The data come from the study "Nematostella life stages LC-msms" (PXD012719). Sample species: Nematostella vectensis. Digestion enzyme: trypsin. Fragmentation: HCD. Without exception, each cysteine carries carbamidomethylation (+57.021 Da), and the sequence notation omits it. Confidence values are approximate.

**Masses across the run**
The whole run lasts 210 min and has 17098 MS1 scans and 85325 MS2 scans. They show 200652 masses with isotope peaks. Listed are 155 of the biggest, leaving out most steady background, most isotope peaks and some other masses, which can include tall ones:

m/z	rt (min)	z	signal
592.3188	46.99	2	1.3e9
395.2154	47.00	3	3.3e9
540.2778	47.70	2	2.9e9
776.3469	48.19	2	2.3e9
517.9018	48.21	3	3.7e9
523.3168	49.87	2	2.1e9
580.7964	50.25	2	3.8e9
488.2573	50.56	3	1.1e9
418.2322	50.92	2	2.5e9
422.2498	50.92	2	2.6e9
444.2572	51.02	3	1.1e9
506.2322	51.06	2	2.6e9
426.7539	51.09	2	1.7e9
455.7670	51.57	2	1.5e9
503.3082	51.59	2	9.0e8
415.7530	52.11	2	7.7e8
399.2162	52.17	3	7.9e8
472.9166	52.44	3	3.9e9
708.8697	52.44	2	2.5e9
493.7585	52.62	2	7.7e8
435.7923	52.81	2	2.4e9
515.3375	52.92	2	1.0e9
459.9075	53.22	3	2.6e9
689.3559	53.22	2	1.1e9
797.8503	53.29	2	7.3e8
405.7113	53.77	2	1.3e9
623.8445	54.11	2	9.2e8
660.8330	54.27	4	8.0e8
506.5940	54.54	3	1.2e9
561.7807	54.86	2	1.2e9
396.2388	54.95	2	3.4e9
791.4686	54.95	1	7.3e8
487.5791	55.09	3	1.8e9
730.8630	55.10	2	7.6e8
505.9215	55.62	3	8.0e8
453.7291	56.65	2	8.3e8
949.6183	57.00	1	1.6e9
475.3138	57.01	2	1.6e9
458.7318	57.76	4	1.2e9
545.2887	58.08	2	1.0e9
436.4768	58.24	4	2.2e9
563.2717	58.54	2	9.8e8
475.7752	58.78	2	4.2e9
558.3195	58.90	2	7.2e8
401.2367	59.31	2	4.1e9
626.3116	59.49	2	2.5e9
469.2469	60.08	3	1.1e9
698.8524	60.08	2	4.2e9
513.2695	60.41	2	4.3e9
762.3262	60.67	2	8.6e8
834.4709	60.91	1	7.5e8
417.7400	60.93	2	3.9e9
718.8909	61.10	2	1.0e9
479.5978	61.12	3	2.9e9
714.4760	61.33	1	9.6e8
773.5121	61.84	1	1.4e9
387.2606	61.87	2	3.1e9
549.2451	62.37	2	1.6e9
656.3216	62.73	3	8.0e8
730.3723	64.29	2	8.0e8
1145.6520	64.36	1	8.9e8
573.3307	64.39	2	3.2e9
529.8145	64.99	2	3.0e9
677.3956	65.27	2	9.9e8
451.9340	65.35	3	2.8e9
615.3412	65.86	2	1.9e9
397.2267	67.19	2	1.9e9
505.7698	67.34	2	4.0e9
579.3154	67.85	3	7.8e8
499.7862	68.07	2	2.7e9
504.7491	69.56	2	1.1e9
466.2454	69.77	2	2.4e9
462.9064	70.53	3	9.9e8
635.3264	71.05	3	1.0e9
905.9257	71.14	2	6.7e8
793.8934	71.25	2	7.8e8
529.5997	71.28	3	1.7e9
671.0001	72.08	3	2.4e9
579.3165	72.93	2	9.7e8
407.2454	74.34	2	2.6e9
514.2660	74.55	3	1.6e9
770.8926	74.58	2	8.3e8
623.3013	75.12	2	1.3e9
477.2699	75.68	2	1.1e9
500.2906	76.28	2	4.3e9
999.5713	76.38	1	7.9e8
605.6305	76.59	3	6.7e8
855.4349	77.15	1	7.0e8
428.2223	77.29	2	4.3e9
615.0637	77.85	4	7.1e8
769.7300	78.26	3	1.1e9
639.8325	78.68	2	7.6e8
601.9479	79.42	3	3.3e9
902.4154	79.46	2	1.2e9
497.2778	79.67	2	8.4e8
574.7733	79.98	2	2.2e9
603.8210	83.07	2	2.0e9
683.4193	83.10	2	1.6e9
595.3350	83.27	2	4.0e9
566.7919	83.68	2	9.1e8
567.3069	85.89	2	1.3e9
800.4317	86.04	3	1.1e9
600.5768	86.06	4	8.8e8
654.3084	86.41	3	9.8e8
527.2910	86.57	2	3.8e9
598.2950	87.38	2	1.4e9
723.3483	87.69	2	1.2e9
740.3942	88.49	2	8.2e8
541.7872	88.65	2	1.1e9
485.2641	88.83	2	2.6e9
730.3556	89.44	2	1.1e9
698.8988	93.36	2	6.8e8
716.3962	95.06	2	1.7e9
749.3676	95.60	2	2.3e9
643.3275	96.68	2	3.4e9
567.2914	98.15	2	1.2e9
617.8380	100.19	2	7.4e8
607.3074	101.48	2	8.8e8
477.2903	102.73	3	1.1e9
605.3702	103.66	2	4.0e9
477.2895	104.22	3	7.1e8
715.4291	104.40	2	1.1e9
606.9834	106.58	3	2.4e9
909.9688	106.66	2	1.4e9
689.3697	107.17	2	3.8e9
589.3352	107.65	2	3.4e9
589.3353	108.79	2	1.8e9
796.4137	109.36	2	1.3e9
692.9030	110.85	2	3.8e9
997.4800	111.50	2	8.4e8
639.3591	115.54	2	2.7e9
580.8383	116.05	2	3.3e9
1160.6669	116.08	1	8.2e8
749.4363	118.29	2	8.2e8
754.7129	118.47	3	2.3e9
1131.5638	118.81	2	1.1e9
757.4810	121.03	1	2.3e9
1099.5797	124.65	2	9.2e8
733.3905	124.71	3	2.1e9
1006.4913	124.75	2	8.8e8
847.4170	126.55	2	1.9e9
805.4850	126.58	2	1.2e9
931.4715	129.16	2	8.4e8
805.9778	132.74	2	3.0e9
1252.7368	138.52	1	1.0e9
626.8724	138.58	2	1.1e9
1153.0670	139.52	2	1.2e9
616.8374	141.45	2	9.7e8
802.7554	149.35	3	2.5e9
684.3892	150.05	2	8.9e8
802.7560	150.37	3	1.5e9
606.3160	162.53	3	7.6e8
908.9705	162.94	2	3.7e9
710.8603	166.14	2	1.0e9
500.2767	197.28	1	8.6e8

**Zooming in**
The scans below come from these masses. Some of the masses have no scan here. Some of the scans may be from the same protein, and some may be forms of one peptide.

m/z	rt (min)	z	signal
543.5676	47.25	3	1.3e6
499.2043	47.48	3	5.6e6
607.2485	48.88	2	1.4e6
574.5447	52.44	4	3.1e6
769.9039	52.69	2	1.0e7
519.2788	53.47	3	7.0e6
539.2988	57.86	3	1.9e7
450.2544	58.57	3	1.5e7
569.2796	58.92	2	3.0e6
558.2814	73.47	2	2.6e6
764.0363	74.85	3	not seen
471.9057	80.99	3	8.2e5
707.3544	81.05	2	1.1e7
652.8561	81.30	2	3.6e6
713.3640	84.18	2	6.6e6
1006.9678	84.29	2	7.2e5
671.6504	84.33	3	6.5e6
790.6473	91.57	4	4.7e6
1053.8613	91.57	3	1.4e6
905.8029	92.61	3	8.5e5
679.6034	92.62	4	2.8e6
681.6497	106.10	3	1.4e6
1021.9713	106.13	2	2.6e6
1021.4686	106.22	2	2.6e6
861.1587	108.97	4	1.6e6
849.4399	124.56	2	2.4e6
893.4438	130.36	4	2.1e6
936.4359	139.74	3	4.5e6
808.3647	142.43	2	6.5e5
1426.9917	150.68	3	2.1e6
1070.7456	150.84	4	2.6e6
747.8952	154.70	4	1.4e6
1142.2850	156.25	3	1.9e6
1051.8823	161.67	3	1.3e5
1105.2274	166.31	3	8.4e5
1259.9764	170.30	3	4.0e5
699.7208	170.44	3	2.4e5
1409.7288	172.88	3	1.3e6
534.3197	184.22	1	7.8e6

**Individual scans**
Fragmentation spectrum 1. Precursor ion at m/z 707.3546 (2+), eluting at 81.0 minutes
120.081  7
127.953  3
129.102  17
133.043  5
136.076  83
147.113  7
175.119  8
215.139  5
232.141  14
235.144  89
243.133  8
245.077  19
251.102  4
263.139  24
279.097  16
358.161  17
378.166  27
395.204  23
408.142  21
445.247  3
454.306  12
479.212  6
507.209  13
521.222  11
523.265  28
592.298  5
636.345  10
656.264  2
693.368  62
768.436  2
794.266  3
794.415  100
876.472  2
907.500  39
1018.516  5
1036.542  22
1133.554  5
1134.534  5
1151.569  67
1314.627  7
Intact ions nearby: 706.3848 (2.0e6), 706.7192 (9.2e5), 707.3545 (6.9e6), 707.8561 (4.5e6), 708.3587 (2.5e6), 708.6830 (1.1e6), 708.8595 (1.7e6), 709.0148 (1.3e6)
Fragment assignments:
y1	175.119
y2	232.141
y3	395.204
y4	523.265
y5	636.345
y6	693.368
y7	794.415
y8	907.500
y9	1036.542
y10	1151.569
y11	1314.627
b2	263.139
b3	378.166
b4	507.209
y8-H2O²⁺	445.247
y10-H2O	1133.554
y10-NH3	1134.534
a2	235.144
a4	479.212
int LT	215.139
int EL	243.133
int DE	245.077
int YD-CO	251.102
int YD	279.097
int DEL	358.161
int YDE	408.142
int YDEL	521.222
Imm-Y	136.076
ID: VYDELTGIQYGR
Confidence in the match: 99%
Close rivals: none
Source protein: Branched-chain-amino-acid aminotransferase (v1g246094, A7SLW1)

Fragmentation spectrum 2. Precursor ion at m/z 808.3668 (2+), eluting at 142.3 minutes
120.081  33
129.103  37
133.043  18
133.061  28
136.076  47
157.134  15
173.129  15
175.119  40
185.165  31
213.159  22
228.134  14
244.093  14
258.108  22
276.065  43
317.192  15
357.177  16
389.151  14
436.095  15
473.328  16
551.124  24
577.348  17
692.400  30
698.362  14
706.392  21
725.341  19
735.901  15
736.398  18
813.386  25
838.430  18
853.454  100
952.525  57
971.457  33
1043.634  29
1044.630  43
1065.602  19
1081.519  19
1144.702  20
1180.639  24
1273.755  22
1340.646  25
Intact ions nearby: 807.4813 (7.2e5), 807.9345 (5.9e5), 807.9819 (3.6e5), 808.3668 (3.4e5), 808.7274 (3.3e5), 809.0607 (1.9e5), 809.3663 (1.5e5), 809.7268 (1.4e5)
Fragment assignments:
y1	175.119
y3	317.192
y5	577.348
y6	706.392
y7	853.454
y8	952.525
y9	1065.602
y10	1180.639
y11	1340.646
b2	276.065
b3	436.095
b4	551.124
int LV-CO	185.165
int LV	213.159
int CDL	389.151
Imm-F	120.081
Imm-C(cam)	133.043
ID: DCCDLVFEFLAAR
Confidence in the match: 99%
Close rivals: none
Source protein: FAD dependent oxidoreductase domain-containing protein (NEMVEDRAFT_v1g165808, A7S323)

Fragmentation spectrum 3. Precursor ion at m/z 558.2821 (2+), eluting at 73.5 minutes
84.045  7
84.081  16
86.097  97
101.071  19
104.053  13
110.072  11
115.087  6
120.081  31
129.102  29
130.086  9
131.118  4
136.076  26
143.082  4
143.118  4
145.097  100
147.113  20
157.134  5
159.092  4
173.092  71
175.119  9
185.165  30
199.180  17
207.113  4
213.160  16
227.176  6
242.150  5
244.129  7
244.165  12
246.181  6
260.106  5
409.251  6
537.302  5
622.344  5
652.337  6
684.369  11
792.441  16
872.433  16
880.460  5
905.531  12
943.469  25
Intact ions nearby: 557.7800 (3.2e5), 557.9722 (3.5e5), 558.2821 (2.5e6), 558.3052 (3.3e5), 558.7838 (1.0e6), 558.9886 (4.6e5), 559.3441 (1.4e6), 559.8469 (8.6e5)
Fragment assignments:
y1	147.113
y2	246.181
y3	409.251
y4	537.302
y5	684.369
y7	872.433
y8	943.469
b2	173.092
b3	244.129
y1-H2O	129.102
y1-NH3	130.086
a2	145.097
int AA-CO	115.087
int AA	143.082
int AGM	260.106
Imm-Q-NH3	84.045
Imm-K-NH3	84.081
Imm-Q	101.071
Imm-M	104.053
Imm-F	120.081
Imm-Y	136.076
ID: TAAGMFQYVK
Confidence in the match: 99%
Close rivals: none
Source protein: BRO1 domain-containing protein (NEMVEDRAFT_v1g183877, A7RZU6)

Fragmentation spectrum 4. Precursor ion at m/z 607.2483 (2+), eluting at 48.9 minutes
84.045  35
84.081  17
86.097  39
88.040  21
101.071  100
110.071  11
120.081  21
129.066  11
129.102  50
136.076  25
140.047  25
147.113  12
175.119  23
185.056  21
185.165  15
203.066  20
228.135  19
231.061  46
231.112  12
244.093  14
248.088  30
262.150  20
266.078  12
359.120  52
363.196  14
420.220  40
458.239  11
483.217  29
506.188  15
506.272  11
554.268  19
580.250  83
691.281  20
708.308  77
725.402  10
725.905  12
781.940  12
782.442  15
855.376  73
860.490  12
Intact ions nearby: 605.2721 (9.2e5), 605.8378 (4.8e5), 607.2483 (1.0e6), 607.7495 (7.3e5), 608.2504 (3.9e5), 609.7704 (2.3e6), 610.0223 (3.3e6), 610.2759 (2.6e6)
Fragment assignments:
y1	175.119
y2	262.150
y3	363.196
y4	420.220
y5	580.250
y6	708.308
y7	855.376
b2	231.061
b3	359.120
b4	506.188
y6-NH3	691.281
y8-H2O²⁺	483.217
a1	88.040
a2	203.066
int DQ	244.093
Imm-Q-NH3	84.045
Imm-Q	101.071
Imm-F	120.081
ID: DDQFQCGTSR
Confidence in the match: 99%
Close rivals: none
Source protein: Uncharacterized protein (NEMVEDRAFT_v1g241327, A7RXB7)

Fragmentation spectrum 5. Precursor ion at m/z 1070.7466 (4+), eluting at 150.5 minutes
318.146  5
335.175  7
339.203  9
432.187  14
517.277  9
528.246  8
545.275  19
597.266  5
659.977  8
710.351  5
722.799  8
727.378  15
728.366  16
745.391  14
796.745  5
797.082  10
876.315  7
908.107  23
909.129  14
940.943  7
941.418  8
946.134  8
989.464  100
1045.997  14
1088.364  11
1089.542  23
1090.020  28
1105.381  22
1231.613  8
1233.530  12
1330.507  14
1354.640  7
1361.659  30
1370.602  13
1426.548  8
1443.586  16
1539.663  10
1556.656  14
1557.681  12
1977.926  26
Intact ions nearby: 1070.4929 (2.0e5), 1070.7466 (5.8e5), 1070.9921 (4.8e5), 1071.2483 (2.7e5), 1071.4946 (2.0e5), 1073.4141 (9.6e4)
Fragment assignments:
y3	335.175
y10	1233.530
y11	1370.602
y17²⁺	940.943
y18	1977.926
y18²⁺	989.464
y18³⁺	659.977
y19²⁺	1045.997
y20²⁺	1089.542
y23²⁺	1231.613
y25²⁺	1361.659
y25³⁺	908.107
b7	876.315
b9	1105.381
b11	1330.507
b12	1443.586
b13	1556.656
y3-NH3	318.146
b9-NH3	1088.364
b12-NH3	1426.548
b13-NH3	1539.663
int PQI	339.203
int PYGN	432.187
int PYGNL	545.275
ID: WSDEDGWDNPQIIPYGNLSLPPAASALHYGLECFEGMK via the M+2 peak
Confidence in the match: 90%
Close rivals: none
Source protein: Branched-chain-amino-acid aminotransferase (v1g246094, A7SLW1)

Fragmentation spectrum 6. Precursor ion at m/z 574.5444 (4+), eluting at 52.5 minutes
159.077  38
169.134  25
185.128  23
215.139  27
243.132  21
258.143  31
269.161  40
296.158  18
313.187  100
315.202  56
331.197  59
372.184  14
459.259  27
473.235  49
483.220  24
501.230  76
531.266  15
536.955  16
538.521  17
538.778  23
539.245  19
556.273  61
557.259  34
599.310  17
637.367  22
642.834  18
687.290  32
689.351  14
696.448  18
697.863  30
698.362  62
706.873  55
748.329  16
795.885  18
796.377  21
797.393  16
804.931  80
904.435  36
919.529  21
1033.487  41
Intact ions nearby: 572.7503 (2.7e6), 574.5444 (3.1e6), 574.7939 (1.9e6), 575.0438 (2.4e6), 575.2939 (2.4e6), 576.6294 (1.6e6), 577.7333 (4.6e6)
Fragment assignments:
y3	315.202
y7	696.448
y12²⁺	642.834
y13²⁺	706.873
y15²⁺	804.931
y15³⁺	536.955
b2	159.077
b7	687.290
y13-H2O²⁺	697.863
y13-NH3²⁺	698.362
ID: SAEGDLNPVQESEDKGPVKPAK
Confidence in the match: 90%
Close rivals: none
Source protein: BRO1 domain-containing protein (NEMVEDRAFT_v1g183877, A7RZU6)

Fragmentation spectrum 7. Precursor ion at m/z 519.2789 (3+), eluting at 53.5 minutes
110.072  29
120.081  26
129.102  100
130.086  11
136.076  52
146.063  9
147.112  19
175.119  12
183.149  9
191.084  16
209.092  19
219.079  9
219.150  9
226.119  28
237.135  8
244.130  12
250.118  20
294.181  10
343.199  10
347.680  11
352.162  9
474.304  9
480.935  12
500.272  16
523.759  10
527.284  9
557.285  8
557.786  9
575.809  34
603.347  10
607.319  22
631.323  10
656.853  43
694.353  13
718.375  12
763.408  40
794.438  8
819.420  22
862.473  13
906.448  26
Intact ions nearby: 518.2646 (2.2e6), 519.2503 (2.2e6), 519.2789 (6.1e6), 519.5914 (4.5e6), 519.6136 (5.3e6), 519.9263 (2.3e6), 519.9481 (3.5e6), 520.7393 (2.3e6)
Fragment assignments:
y1	147.112
y2	294.181
y6	763.408
y7	862.473
y8²⁺	500.272
y9²⁺	557.786
y10²⁺	607.319
y11²⁺	656.853
y12³⁺	480.935
b2	244.130
b3	343.199
b6	694.353
b6²⁺	347.680
y1-H2O	129.102
y1-NH3	130.086
b2-H2O	226.119
int HV	237.135
int VDH	352.162
Imm-H	110.072
Imm-F	120.081
ID: DKVVDHVNVQQFK
Confidence in the match: 99%
Close rivals: none
Source protein: UTP--glucose-1-phosphate uridylyltransferase (NEMVEDRAFT_v1g178554, A7RIW3)

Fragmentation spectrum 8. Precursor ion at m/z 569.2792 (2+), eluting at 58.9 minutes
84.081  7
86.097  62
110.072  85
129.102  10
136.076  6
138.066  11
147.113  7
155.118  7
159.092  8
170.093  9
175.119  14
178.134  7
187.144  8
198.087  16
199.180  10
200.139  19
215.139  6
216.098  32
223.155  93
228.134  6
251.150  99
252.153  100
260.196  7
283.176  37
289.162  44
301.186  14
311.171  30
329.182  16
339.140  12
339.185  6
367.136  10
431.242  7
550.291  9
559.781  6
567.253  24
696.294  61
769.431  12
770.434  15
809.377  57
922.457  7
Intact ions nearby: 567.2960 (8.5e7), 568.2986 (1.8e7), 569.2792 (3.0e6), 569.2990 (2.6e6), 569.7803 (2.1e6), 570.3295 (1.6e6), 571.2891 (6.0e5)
Fragment assignments:
y1	175.119
y2	289.162
y4	567.253
y5	696.294
y6	809.377
y7	922.457
b3	216.098
b4	329.182
b3-H2O	198.087
b4-H2O	311.171
a4	301.186
Imm-L/I	86.097
Imm-Y	136.076
ID: GGTLIEYDNR
Confidence in the match: 99%
Close rivals: none
Source protein: UTP--glucose-1-phosphate uridylyltransferase (NEMVEDRAFT_v1g178554, A7RIW3)

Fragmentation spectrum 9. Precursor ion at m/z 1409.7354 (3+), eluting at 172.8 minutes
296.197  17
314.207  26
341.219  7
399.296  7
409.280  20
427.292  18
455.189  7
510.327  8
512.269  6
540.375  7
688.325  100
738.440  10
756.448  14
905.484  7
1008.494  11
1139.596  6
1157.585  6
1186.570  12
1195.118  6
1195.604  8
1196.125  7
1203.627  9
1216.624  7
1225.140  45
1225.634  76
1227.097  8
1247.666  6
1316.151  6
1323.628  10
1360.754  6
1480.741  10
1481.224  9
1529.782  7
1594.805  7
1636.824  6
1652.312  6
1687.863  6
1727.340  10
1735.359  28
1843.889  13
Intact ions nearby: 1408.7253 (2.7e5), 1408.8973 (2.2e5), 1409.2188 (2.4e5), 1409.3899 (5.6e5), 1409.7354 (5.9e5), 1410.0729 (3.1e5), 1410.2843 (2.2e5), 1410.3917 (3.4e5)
Fragment assignments:
y8	688.325
y13	1186.570
y14	1323.628
y17	1636.824
y25²⁺	1316.151
y29²⁺	1529.782
y33²⁺	1735.359
b3	314.207
b4	427.292
b5	540.375
b7	756.448
b3-H2O	296.197
b4-H2O	409.280
b7-H2O	738.440
a4	399.296
int PGGAGD	455.189
ID: LLSLLTDPANEVQTVQQAYEVYLSLLHGLVNDPGGAGDSK via the M+2 peak
Confidence in the match: 85%
Close rivals: something unlisted (15%)
Source protein: BRO1 domain-containing protein (NEMVEDRAFT_v1g183877, A7RZU6)

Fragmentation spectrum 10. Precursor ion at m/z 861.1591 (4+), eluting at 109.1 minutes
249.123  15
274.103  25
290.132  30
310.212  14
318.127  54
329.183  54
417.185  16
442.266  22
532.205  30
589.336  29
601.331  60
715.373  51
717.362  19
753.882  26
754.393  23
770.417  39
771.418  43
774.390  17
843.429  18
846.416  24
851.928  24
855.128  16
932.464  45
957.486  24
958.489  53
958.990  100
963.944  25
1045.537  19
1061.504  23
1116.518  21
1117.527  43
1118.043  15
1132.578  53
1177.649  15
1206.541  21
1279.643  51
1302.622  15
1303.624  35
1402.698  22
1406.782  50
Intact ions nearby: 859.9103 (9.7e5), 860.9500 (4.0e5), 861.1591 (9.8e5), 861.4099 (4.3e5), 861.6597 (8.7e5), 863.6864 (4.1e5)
Fragment assignments:
y5	601.331
y6	715.373
y7	846.416
y11	1206.541
b20²⁺	1061.504
b21²⁺	1118.043
ID: LPAAMSTLHDMSPGTHFMPVIGDTSMNPTEVR via the M+1 peak
Confidence in the match: 60%
Close rivals: something unlisted (40%)
Source protein: Transketolase-like pyrimidine-binding domain-containing protein (NEMVEDRAFT_v1g183837, A7RZQ9), if the peptide is right

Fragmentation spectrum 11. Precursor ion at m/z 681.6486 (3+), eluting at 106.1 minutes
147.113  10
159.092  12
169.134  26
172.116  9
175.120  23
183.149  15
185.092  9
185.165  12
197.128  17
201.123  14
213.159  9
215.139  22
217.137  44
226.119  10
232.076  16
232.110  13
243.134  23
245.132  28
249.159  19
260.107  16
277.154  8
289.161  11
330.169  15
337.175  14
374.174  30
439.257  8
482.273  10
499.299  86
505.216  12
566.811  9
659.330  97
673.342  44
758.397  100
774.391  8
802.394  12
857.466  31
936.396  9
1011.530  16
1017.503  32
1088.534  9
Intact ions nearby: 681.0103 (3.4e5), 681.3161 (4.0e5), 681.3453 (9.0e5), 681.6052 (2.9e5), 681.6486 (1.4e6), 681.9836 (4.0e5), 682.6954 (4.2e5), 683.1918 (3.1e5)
Fragment assignments:
y1	175.120
y2	289.161
y4	499.299
y5	659.330
y5²⁺	330.169
y6	758.397
y7	857.466
y8	1017.503
y9	1088.534
b2	245.132
b3	374.174
b4	505.216
y4-NH3	482.273
b9-H2O	936.396
a2	217.137
int LE-CO	215.139
int AC	232.076
int CV-CO	232.110
int LE	243.134
int CV	260.107
ID: MLEMFGSGTACVVCPINR via the M+1 peak
Confidence in the match: 99%
Close rivals: none
Source protein: Branched-chain-amino-acid aminotransferase (v1g246094, A7SLW1)

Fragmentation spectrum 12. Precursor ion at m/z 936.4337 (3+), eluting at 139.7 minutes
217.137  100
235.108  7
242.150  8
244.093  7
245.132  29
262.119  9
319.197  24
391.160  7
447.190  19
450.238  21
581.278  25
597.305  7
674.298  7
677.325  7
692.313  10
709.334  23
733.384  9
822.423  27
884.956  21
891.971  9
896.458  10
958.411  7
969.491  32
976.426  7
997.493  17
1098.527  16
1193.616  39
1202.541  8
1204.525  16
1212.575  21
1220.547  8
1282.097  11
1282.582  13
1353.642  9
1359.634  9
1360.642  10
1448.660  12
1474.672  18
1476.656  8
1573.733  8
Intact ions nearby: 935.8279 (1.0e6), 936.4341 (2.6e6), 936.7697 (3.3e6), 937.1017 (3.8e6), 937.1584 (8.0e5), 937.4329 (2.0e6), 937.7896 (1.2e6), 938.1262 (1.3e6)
Fragment assignments:
y3	319.197
y4	450.238
y5	581.278
y6	709.334
y7	822.423
y8	969.491
y9	1098.527
y10	1212.575
y11	1359.634
y12	1474.672
y23²⁺	1282.097
b2	245.132
b4	447.190
b12	1220.547
b14	1448.660
y6-NH3	692.313
b9-NH3	958.411
b12-H2O	1202.541
a2	217.137
int LQ	242.150
int NE	244.093
int FN	262.119
int FNE	391.160
y11 M+1	1360.642
ID: MISDIDKDGSGTIDFNEFLQMMTAK
Confidence in the match: 99%
Close rivals: none
Source protein: EF-hand domain-containing protein (NEMVEDRAFT_v1g106028, A7S690)

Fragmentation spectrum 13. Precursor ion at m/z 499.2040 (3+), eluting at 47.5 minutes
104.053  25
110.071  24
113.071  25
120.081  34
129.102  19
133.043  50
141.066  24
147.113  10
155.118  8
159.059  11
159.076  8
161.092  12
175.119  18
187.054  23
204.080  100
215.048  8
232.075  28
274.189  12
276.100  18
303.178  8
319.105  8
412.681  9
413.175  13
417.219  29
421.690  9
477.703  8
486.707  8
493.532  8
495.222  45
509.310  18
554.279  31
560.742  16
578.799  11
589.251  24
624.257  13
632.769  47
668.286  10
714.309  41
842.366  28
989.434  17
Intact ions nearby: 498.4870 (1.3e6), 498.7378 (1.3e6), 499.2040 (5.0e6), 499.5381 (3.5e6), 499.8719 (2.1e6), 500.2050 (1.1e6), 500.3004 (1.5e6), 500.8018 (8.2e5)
Fragment assignments:
y1	175.119
y2	303.178
y3	417.219
y4	554.279
y5	714.309
y6	842.366
y6²⁺	421.690
y7	989.434
y7²⁺	495.222
y8²⁺	560.742
y9²⁺	589.251
y10²⁺	632.769
y11²⁺	668.286
b2	232.075
b3	319.105
y6-NH3²⁺	413.175
y7-NH3²⁺	486.707
y10-NH3²⁺	624.257
a1	133.043
a2	204.080
parent-NH3³⁺	493.532
int AS-H2O	141.066
int AS	159.076
int SGM	276.100
Imm-M	104.053
Imm-H	110.071
Imm-F	120.081
ID: CASGMFQCHNQR
Confidence in the match: 99%
Close rivals: none
Source protein: Uncharacterized protein (NEMVEDRAFT_v1g241327, A7RXB7)

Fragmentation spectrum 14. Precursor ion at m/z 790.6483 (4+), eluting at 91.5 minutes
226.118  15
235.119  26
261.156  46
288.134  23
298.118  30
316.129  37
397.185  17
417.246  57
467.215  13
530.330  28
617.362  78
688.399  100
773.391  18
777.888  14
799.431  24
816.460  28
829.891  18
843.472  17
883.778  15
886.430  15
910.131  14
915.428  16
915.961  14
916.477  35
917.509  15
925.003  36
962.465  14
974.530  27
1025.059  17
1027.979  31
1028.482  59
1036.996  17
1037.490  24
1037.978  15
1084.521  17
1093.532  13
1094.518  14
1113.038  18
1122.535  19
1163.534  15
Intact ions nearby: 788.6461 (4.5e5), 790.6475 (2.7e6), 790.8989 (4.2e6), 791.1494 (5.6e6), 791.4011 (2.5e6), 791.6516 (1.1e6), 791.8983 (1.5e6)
Fragment assignments:
y2	261.156
y4	417.246
y5	530.330
y6	617.362
y7	688.399
y8	816.460
y9	917.509
y10	974.530
y16²⁺	843.472
y17²⁺	925.003
y19²⁺	1025.059
b2	316.129
b17²⁺	1036.996
b18²⁺	1093.532
y8-NH3	799.431
b2-H2O	298.118
b3-H2O	397.185
b8-H2O²⁺	467.215
b16-H2O²⁺	962.465
b17-H2O²⁺	1027.979
b17-NH3²⁺	1028.482
b18-H2O²⁺	1084.521
b19-H2O²⁺	1113.038
a2	288.134
int PH	235.119
b17²⁺ M+1	1037.490
ID: EWVPHSNTCSLYIRPTMIGTQASLGVNK
Confidence in the match: 90%
Close rivals: none
Source protein: Branched-chain-amino-acid aminotransferase (v1g246094, A7SLW1)

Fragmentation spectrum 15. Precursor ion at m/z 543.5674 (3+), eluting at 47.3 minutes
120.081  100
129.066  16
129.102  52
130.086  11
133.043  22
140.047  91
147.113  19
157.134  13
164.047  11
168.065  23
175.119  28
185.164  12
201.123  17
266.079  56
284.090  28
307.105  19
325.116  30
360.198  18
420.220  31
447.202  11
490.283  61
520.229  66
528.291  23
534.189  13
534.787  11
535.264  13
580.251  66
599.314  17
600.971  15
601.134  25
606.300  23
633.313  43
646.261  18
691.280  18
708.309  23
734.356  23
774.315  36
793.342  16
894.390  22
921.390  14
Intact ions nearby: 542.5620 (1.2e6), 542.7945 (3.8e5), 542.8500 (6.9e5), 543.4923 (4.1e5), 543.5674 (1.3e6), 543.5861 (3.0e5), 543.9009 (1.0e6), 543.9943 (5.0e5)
Compared with scan 4, this peptide measures about 415.20 Da heavier. Recurring here: that scan's y1, y4, y5 and y6. Moved by the same mass: that scan's b2 to 646.261 (b5 here), b3 to 774.315 (b6 here), b4 to 921.390 (b7 here).
Fragment assignments:
y1	175.119
y4	420.220
y5	580.251
y6	708.309
b5	646.261
b6	774.315
b7	921.390
y6-NH3	691.280
Imm-F	120.081
Imm-C(cam)	133.043
ID: VCRDDQFQCGTSR
Confidence in the match: 99%
Close rivals: none
Source protein: Uncharacterized protein (NEMVEDRAFT_v1g241327, A7RXB7)

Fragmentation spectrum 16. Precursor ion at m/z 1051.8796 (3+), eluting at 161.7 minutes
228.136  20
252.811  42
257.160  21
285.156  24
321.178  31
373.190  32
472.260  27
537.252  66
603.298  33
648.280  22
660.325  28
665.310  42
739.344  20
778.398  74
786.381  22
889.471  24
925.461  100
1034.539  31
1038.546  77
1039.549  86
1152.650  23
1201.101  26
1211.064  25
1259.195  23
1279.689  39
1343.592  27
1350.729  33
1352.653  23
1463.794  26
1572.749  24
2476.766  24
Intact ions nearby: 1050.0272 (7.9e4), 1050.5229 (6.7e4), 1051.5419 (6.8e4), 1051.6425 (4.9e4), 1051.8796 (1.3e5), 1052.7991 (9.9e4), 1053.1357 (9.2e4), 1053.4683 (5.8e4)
Fragment assignments:
y3	321.178
y5	537.252
y6	665.310
y7	778.398
y8	925.461
y9	1038.546
y11	1279.689
y12	1350.729
y13	1463.794
b3	373.190
b4	472.260
b5	603.298
b6	660.325
y6-NH3	648.280
y9 M+1	1039.549
ID: IVCVMGPVTDETSSLVIAQLLFLQSESSK via the M+2 peak
Confidence in the match: 90%
Close rivals: none
Source protein: ATP-dependent Clp protease proteolytic subunit (NEMVEDRAFT_v1g192713, A7SRG8)

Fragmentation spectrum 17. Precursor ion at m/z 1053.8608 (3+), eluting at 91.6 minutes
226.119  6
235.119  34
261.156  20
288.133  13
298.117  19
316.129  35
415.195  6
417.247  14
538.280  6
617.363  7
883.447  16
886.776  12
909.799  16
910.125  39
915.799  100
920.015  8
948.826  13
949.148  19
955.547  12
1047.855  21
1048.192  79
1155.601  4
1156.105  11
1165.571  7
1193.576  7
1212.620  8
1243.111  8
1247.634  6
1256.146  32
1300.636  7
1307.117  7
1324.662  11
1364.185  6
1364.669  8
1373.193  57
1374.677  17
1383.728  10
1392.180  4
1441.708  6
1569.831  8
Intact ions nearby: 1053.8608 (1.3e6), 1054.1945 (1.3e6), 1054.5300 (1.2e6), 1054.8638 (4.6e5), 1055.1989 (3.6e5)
The same neutral mass as scan 14, at another charge and at about the same time. Shared peaks include that scan's b2, y2, y4 and y6.
Fragment assignments:
y2	261.156
y4	417.247
y6	617.363
y21²⁺	1155.601
y22²⁺	1212.620
y23²⁺	1256.146
y24²⁺	1324.662
y25²⁺	1373.193
y25³⁺	915.799
y26³⁺	948.826
b2	316.129
b3	415.195
y23-NH3²⁺	1247.634
y25-H2O²⁺	1364.185
y25-NH3²⁺	1364.669
b2-H2O	298.117
b23-NH3²⁺	1307.117
b25-NH3²⁺	1392.180
b26-NH3²⁺	1441.708
a2	288.133
parent-H2O³⁺	1047.855
parent-NH3³⁺	1048.192
int PH	235.119
ID: EWVPHSNTCSLYIRPTMIGTQASLGVNK
Confidence in the match: 90%
Close rivals: none
Source protein: Branched-chain-amino-acid aminotransferase (v1g246094, A7SLW1)

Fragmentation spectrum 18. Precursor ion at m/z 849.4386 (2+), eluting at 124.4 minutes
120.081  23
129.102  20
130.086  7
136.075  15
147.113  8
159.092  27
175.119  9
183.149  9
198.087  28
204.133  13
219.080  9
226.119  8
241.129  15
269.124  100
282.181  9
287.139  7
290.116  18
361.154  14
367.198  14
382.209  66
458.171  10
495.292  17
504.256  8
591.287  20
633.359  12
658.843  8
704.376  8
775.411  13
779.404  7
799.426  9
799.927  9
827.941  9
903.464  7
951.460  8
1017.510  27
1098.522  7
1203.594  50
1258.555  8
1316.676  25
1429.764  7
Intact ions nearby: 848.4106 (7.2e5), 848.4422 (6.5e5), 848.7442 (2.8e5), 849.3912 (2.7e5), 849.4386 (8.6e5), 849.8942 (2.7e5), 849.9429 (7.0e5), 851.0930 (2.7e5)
Fragment assignments:
y1	147.113
y2	204.133
y3	367.198
y4	504.256
y5	591.287
y6	704.376
y7	775.411
y8	903.464
y9	1017.510
y10	1203.594
y11	1316.676
y11²⁺	658.843
y12	1429.764
y14²⁺	799.426
b2	198.087
b3	269.124
b4	382.209
b5	495.292
y1-H2O	129.102
y1-NH3	130.086
a3	241.129
int PAL	282.181
Imm-Y	136.075
Imm-W	159.092
y14²⁺ M+1	799.927
ID: [Carbamyl]-GPALLWNQALSHYGK
Confidence in the match: 90%
Close rivals: none
Source protein: ATP synthase YMF19-like N-terminal domain-containing protein (NEMVEDRAFT_v1g201160, A7RRS9)

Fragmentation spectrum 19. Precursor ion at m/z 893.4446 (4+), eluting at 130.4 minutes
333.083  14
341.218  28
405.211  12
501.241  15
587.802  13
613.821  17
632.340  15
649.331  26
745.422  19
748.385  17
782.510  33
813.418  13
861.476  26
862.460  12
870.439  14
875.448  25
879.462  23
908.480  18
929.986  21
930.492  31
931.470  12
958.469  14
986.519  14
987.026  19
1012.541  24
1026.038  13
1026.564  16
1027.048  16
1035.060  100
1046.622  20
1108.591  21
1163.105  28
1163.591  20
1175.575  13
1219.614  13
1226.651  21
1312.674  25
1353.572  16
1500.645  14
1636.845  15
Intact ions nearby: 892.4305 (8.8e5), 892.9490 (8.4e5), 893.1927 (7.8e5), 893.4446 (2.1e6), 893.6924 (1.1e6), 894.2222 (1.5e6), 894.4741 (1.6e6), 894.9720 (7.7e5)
Fragment assignments:
y7	782.510
y9	1046.622
y16²⁺	879.462
y17²⁺	929.986
y18²⁺	986.519
y19²⁺	1035.060
y20²⁺	1108.591
b6	748.385
b7	861.476
b11	1353.572
b12	1500.645
int CDG	333.083
y17²⁺ M+1	930.492
y18²⁺ M+1	987.026
ID: TKIEEFICDGCFPLTMGGDHTITYPILQAIK via the M+2 peak
Confidence in the match: 90%
Close rivals: none
Source protein: Agmatinase (NEMVEDRAFT_v1g211198, A7SEW0)

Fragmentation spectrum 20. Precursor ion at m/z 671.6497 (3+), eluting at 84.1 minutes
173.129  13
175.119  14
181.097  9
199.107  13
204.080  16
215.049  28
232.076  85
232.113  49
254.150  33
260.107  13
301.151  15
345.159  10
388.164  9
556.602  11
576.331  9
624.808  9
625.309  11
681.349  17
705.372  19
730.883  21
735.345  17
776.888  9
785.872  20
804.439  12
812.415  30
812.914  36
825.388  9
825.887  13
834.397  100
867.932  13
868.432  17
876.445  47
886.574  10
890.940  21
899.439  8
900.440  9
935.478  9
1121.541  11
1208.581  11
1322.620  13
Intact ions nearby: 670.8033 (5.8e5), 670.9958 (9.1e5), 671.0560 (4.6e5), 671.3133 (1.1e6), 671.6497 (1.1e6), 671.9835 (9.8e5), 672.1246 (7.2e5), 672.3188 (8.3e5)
Fragment assignments:
y4	576.331
y5	705.372
y6	804.439
y7	935.478
y9	1121.541
y10	1208.581
y11	1322.620
y12²⁺	735.345
y13²⁺	785.872
y14²⁺	834.397
y14³⁺	556.602
y15²⁺	890.940
b2	232.076
b3	345.159
y14-H2O²⁺	825.388
y14-NH3²⁺	825.887
a2	204.080
int PT-H2O	181.097
int PT	199.107
ID: ACLPTFNSGEMVECIRK via the M+1 peak
Confidence in the match: 99%
Close rivals: none
Source protein: Branched-chain-amino-acid aminotransferase (v1g246094, A7SLW1)

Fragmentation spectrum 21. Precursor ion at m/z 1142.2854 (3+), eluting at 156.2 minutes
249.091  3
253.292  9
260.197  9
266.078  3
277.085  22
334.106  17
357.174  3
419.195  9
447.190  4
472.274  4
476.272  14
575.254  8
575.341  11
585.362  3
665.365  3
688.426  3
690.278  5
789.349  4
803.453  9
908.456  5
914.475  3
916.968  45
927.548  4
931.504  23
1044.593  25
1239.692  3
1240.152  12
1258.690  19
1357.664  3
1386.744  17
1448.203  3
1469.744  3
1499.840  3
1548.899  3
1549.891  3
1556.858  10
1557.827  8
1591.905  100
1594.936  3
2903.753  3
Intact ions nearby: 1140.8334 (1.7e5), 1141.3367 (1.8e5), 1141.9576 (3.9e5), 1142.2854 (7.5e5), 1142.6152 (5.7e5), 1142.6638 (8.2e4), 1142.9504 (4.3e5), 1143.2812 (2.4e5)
Fragment assignments: none made
ID: no peptide assigned

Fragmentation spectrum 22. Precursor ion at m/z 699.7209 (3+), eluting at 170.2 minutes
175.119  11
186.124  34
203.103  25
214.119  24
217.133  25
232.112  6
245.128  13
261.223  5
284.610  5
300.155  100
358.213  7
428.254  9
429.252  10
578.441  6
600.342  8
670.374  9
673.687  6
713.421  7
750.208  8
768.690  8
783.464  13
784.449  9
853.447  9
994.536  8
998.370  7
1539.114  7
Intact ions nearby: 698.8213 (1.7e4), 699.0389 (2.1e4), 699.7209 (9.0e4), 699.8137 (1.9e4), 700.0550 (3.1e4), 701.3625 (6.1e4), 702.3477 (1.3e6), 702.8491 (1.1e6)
Fragment assignments:
y2	203.103
y3	300.155
y4	428.254
y6	670.374
y7	783.464
b2	214.119
a2	186.124
int PF-CO	217.133
int PF	245.128
int PFL	358.213
int LAPF	429.252
int PFLIE	600.342
int PFLIEL	713.421
ID: NVDVASWLAPFLIELKPPS via the M+1 peak
Confidence in the match: 90%
Close rivals: none
Source protein: mitogen-activated protein kinase kinase (NEMVEDRAFT_v1g237148, A7SDX6)

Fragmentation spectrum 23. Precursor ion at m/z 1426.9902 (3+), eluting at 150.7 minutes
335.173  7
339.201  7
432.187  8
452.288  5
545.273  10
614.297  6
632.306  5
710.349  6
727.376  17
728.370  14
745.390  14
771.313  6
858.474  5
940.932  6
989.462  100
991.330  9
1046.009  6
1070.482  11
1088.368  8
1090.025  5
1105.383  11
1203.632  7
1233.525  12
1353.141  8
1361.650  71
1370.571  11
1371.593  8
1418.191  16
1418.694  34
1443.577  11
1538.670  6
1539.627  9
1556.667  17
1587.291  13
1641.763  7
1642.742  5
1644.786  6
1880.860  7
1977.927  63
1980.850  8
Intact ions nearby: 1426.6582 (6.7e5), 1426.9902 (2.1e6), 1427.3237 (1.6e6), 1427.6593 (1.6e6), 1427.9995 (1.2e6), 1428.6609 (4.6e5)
Fragment assignments:
y3	335.173
y6	771.313
y10	1233.525
y11	1370.571
y17	1880.860
y17²⁺	940.932
y18	1977.927
y18²⁺	989.462
y19²⁺	1046.009
y25²⁺	1361.650
y26²⁺	1418.191
y29²⁺	1587.291
b8	991.330
b9	1105.383
b12	1443.577
b13	1556.667
y25-NH3²⁺	1353.141
b9-NH3	1088.368
b13-NH3	1539.627
int PQI	339.201
int PYGN	432.187
int PQII	452.288
int PYGNL	545.273
int PYGNLS	632.306
y26²⁺ M+1	1418.694
ID: WSDEDGWDNPQIIPYGNLSLPPAASALHYGLECFEGMK via the M+1 peak
Confidence in the match: 90%
Close rivals: none
Source protein: Branched-chain-amino-acid aminotransferase (v1g246094, A7SLW1)

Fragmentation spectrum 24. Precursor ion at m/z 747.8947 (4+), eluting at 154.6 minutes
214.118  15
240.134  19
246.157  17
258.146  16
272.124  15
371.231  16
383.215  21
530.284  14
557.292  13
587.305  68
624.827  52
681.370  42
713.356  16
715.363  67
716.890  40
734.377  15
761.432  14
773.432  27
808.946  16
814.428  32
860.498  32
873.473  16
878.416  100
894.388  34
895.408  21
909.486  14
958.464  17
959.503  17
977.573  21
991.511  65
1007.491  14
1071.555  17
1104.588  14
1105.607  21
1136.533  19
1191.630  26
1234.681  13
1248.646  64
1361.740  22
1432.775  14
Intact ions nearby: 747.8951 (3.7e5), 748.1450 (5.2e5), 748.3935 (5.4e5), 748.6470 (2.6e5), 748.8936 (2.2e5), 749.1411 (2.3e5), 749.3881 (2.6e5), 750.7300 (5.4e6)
Fragment assignments:
y2	246.157
y3	383.215
y4	530.284
y5	587.305
y6	715.363
y7	878.416
y8	991.511
y9	1104.588
y10	1191.630
y11	1248.646
y11²⁺	624.827
y12	1361.740
y12²⁺	681.370
y13	1432.775
y13²⁺	716.890
y14²⁺	773.432
y15²⁺	808.946
y16²⁺	873.473
y18²⁺	959.503
b3	371.231
b8	814.428
b10	1071.555
b14-H2O²⁺	713.356
int KE-H2O	240.134
int KE	258.146
int AEA	272.124
ID: LKEGTGIDWATAEALALGSLLYQGFHAR
Confidence in the match: 99%
Close rivals: none
Source protein: Transketolase-like pyrimidine-binding domain-containing protein (NEMVEDRAFT_v1g183837, A7RZQ9)

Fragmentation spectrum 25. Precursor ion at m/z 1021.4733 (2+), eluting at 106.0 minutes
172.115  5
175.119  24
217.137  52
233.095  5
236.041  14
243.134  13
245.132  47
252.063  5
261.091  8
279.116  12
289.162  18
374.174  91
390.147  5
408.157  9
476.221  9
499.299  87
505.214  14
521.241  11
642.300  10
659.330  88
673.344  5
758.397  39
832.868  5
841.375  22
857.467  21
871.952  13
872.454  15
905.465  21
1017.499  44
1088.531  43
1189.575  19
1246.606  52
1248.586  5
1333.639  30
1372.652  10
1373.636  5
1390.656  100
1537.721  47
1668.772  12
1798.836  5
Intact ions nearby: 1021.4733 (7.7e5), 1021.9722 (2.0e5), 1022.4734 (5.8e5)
Fragment assignments:
y1	175.119
y2	289.162
y4	499.299
y5	659.330
y6	758.397
y7	857.467
y8	1017.499
y9	1088.531
y10	1189.575
y11	1246.606
y12	1333.639
y13	1390.656
y14	1537.721
y15	1668.772
b2	245.132
b3	374.174
b4	505.214
y5-NH3	642.300
y13-H2O	1372.652
y13-NH3	1373.636
a2	217.137
int EM-CO	233.095
int LE	243.134
int EM	261.091
int MF	279.116
int GTAC	390.147
int EMF	408.157
int LEMF	521.241
ID: MLEMFGSGTACVVCPINR
Confidence in the match: 99%
Close rivals: none
Source protein: Branched-chain-amino-acid aminotransferase (v1g246094, A7SLW1)

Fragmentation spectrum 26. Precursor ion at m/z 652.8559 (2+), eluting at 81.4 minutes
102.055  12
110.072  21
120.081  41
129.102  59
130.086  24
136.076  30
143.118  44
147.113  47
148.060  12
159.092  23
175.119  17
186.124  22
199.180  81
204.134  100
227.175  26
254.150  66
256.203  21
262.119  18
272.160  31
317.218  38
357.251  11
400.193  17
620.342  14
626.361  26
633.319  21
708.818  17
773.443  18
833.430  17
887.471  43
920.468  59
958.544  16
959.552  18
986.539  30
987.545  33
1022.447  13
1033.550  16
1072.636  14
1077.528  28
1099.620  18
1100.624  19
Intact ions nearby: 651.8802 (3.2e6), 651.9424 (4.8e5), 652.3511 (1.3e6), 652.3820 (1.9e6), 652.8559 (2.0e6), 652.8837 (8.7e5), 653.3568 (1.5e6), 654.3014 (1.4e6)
Fragment assignments:
y1	147.113
y6	633.319
y8	833.430
y9	920.468
y10	1033.550
b3	272.160
y1-H2O	129.102
y1-NH3	130.086
b3-H2O	254.150
Imm-E	102.055
ID: ASLISSLANETAK
Confidence in the match: 90%
Close rivals: none
Source protein: BRO1 domain-containing protein (NEMVEDRAFT_v1g183877, A7RZU6)
Another precursor seems to contribute: RQDIIFNVIGK, charge 2, m/z 651.88; its peaks: y2 204.134, y3 317.218, b3 400.193, b5 626.361, b7 887.471, b8 986.539, b9 1099.620

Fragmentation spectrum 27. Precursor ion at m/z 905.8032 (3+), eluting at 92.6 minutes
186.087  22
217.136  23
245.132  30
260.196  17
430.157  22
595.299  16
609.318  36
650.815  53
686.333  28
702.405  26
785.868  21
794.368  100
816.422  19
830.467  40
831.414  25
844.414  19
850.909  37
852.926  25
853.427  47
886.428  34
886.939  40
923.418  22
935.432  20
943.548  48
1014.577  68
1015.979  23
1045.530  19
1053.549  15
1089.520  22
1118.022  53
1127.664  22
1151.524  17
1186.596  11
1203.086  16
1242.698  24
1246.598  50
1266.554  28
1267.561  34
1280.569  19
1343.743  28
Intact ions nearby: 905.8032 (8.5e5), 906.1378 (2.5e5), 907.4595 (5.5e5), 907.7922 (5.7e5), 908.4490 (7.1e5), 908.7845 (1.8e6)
Fragment assignments:
y2	260.196
y6	702.405
y7	830.467
y8	943.548
y9	1014.577
y10	1127.664
y11	1242.698
y12	1343.743
y21²⁺	1053.549
b2	245.132
b5	609.318
b13²⁺	650.815
b14²⁺	686.333
b16²⁺	794.368
b17²⁺	850.909
b18²⁺	886.428
b16-NH3²⁺	785.868
a2	217.136
int GQ	186.087
ID: IMVHQPHGGASGQATDIAIQAEEILK via the M+1 peak
Confidence in the match: 90%
Close rivals: none
Source protein: ATP-dependent Clp protease proteolytic subunit (NEMVEDRAFT_v1g192713, A7SRG8)

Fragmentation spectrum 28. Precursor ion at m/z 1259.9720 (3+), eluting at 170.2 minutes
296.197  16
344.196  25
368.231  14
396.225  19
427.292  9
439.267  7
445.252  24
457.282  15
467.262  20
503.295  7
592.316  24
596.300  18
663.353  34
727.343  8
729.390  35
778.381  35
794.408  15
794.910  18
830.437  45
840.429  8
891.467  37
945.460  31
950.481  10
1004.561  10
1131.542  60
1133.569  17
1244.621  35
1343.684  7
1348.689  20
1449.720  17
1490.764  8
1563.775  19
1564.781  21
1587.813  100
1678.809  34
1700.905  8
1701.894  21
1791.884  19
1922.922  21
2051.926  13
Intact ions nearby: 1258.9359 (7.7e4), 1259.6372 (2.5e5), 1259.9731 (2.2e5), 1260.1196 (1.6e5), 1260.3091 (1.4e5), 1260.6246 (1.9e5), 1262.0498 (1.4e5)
Fragment assignments:
y4	503.295
y6	729.390
y7	830.437
y8	945.460
y9	1131.542
y10	1244.621
y11	1343.684
y12	1490.764
y13	1587.813
y13²⁺	794.408
y14	1700.905
b4	427.292
b9	950.481
y11-H2O²⁺	663.353
b3-H2O	296.197
int PFV	344.196
int LPFV	457.282
y13²⁺ M+1	794.910
ID: VTIISDSFSPDNTTDGAAGILLPFVLWDTPESLQR via the M+2 peak
Confidence in the match: 60%
Close rivals: VTIISDSFSPDN[Deamidated]TTDGAAGILLPFVLWDTPESLQR via the M+1 peak (30%)
The extra dalton could be deamidation or an isotope peak.
Source protein: FAD dependent oxidoreductase domain-containing protein (NEMVEDRAFT_v1g165808, A7S323)

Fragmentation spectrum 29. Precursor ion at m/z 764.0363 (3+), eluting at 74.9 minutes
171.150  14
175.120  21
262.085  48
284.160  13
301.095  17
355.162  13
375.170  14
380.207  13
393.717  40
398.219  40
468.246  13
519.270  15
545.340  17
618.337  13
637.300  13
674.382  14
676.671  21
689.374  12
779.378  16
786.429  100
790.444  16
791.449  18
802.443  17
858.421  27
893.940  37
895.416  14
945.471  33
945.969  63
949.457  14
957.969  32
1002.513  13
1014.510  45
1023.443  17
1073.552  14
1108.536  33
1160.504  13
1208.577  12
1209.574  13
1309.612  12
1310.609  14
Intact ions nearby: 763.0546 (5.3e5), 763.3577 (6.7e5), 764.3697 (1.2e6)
Fragment assignments:
y1	175.120
y5	545.340
y6	674.382
y7	802.443
y9	1002.513
y10	1073.552
a2	171.150
ID: VVEAYHMQCVAEAQEVTVAR
Confidence in the match: 90%
Close rivals: none
Source protein: BRO1 domain-containing protein (NEMVEDRAFT_v1g183877, A7RZU6)
Another precursor seems to contribute: TCLQAGDREEITEPAVCALR, charge 3, m/z 763.70; its peaks: b2 262.085, b3 375.170, y4 519.270, y5 618.337, y6 689.374, y7 786.429, b10 1160.504

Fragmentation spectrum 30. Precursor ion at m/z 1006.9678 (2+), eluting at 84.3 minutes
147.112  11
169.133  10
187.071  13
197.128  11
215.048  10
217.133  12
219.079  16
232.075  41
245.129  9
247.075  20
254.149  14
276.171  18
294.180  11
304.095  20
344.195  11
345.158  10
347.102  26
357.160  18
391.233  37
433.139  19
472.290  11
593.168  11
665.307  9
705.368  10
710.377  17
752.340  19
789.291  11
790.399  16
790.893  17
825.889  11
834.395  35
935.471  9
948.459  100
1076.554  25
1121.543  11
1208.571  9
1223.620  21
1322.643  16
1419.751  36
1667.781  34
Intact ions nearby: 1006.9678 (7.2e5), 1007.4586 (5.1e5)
Fragment assignments:
y1	147.112
y5	705.368
y7	935.471
y9	1121.543
y10	1208.571
y14	1667.781
y14²⁺	834.395
b2	232.075
b3	345.158
y14-NH3²⁺	825.889
ID: ACLPTFNSGEMVECIRK via the M+1 peak
Confidence in the match: 90%
Close rivals: none
Source protein: Branched-chain-amino-acid aminotransferase (v1g246094, A7SLW1)

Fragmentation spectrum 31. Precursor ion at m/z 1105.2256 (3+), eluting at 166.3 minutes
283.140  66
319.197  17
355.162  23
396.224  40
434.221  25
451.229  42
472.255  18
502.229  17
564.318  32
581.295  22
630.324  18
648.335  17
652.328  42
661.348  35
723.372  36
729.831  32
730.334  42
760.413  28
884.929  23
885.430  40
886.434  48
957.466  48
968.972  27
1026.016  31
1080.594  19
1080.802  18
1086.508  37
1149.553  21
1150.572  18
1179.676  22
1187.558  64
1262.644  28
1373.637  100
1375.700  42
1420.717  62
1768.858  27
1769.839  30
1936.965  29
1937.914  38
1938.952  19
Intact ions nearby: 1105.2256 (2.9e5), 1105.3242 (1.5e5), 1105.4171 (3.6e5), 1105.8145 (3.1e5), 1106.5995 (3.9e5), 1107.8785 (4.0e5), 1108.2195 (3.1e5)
Fragment assignments:
y3	319.197
y4	434.221
y5	581.295
y6	652.328
y7	723.372
y8	886.434
y9	957.466
y10	1086.508
y11	1187.558
y12	1373.637
y16	1768.858
y16²⁺	884.929
y18	1936.965
y18²⁺	968.972
b7	648.335
b11	1149.553
b12	1262.644
b5-H2O	472.255
b7-H2O	630.324
int APN	283.140
int PQE	355.162
int PNAI	396.224
int PAPNA	451.229
int PQEF	502.229
y16²⁺ M+1	885.430
ID: ATFGLASPQEFILPAPNAIWTEAYAAFDATK via the M+2 peak
Confidence in the match: 85%
Close rivals: ATFGLASPQEFILPAPN[Deamidated]AIWTEAYAAFDATK via the M+1 peak (15%)
The extra dalton could be deamidation or an isotope peak.
Source protein: BRO1 domain-containing protein (NEMVEDRAFT_v1g183877, A7RZU6)

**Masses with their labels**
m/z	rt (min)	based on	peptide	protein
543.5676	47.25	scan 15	VCRDDQFQCGTSR	Uncharacterized protein (A7RXB7)
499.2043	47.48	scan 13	CASGMFQCHNQR	Uncharacterized protein (A7RXB7)
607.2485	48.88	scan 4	DDQFQCGTSR	Uncharacterized protein (A7RXB7)
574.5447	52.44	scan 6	SAEGDLNPVQESEDKGPVKPAK	BRO1 domain-containing protein (A7RZU6)
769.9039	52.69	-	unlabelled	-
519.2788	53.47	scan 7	DKVVDHVNVQQFK	UTP--glucose-1-phosphate uridylyltransferase (A7RIW3)
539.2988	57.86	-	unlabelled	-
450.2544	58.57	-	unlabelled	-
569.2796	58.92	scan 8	GGTLIEYDNR	UTP--glucose-1-phosphate uridylyltransferase (A7RIW3)
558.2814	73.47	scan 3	TAAGMFQYVK	BRO1 domain-containing protein (A7RZU6)
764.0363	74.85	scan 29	VVEAYHMQCVAEAQEVTVAR	BRO1 domain-containing protein (A7RZU6)
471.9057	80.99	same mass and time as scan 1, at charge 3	VYDELTGIQYGR	v1g246094
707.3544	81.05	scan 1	VYDELTGIQYGR	v1g246094
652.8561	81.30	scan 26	ASLISSLANETAK	BRO1 domain-containing protein (A7RZU6)
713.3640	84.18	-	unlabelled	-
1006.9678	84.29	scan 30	ACLPTFNSGEMVECIRK via the M+1 peak	v1g246094
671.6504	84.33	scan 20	ACLPTFNSGEMVECIRK via the M+1 peak	v1g246094
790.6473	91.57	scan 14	EWVPHSNTCSLYIRPTMIGTQASLGVNK	v1g246094
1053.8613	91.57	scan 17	EWVPHSNTCSLYIRPTMIGTQASLGVNK	v1g246094
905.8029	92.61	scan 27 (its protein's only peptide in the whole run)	IMVHQPHGGASGQATDIAIQAEEILK via the M+1 peak	ATP-dependent Clp protease proteolytic subunit (A7SRG8) (rests on one peptide)
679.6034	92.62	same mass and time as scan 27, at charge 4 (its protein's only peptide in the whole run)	IMVHQPHGGASGQATDIAIQAEEILK via the M+1 peak	ATP-dependent Clp protease proteolytic subunit (A7SRG8) (rests on one peptide)
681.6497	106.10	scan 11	MLEMFGSGTACVVCPINR via the M+1 peak	v1g246094
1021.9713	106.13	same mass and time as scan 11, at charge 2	MLEMFGSGTACVVCPINR via the M+1 peak	v1g246094
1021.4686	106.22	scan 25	MLEMFGSGTACVVCPINR	v1g246094
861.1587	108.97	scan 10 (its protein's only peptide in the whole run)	LPAAMSTLHDMSPGTHFMPVIGDTSMNPTEVR via the M+1 peak (uncertain)	Transketolase-like pyrimidine-binding domain-containing protein (A7RZQ9), if the peptide is right (rests on one peptide)
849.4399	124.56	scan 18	[Carbamyl]-GPALLWNQALSHYGK	ATP synthase YMF19-like N-terminal domain-containing protein (A7RRS9)
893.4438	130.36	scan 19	TKIEEFICDGCFPLTMGGDHTITYPILQAIK via the M+2 peak	Agmatinase (A7SEW0)
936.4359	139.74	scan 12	MISDIDKDGSGTIDFNEFLQMMTAK	EF-hand domain-containing protein (A7S690)
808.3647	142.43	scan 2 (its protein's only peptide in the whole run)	DCCDLVFEFLAAR	FAD dependent oxidoreductase domain-containing protein (A7S323) (rests on one peptide)
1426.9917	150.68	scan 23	WSDEDGWDNPQIIPYGNLSLPPAASALHYGLECFEGMK via the M+1 peak	v1g246094
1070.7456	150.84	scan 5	WSDEDGWDNPQIIPYGNLSLPPAASALHYGLECFEGMK via the M+2 peak	v1g246094
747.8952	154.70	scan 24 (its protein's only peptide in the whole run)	LKEGTGIDWATAEALALGSLLYQGFHAR	Transketolase-like pyrimidine-binding domain-containing protein (A7RZQ9) (rests on one peptide)
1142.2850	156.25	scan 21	unlabelled	-
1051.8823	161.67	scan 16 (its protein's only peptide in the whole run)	IVCVMGPVTDETSSLVIAQLLFLQSESSK via the M+2 peak	ATP-dependent Clp protease proteolytic subunit (A7SRG8) (rests on one peptide)
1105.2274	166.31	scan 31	ATFGLASPQEFILPAPNAIWTEAYAAFDATK via the M+2 peak	BRO1 domain-containing protein (A7RZU6)
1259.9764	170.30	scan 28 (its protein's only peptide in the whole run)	VTIISDSFSPDNTTDGAAGILLPFVLWDTPESLQR via the M+2 peak (uncertain)	FAD dependent oxidoreductase domain-containing protein (A7S323) (rests on one peptide)
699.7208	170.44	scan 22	NVDVASWLAPFLIELKPPS via the M+1 peak	mitogen-activated protein kinase kinase (A7SDX6)
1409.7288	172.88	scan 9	LLSLLTDPANEVQTVQQAYEVYLSLLHGLVNDPGGAGDSK via the M+2 peak	BRO1 domain-containing protein (A7RZU6)
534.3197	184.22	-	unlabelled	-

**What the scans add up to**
- Scans 1, 5, 11, 14, 17, 20, 23, 25 and 30: 5 peptides of Branched-chain-amino-acid aminotransferase (v1g246094, A7SLW1). These scans cover residues 80-117, 145-161, 168-195, 343-360 and 382-393 of its 405 residues.
- Scans 2 and 28: 2 peptides of FAD dependent oxidoreductase domain-containing protein (NEMVEDRAFT_v1g165808, A7S323). These scans cover residues 33-67 and 334-346 of its 361 residues.
- Scans 3, 6, 9, 26, 29 and 31: 6 peptides of BRO1 domain-containing protein (NEMVEDRAFT_v1g183877, A7RZU6). These scans cover residues 44-83, 149-158, 180-199, 207-219, 347-377 and 385-406 of its 414 residues.
- Scans 4, 13 and 15: 3 peptides of Uncharacterized protein (NEMVEDRAFT_v1g241327, A7RXB7). These scans cover residues 31-42 and 188-200 of its 355 residues.
- Scans 7 and 8: 2 peptides of UTP--glucose-1-phosphate uridylyltransferase (NEMVEDRAFT_v1g178554, A7RIW3). These scans cover residues 5-17 and 284-293 of its 500 residues.
- Scans 16 and 27: 2 peptides of ATP-dependent Clp protease proteolytic subunit (NEMVEDRAFT_v1g192713, A7SRG8). These scans cover residues 53-81 and 144-169 of its 228 residues.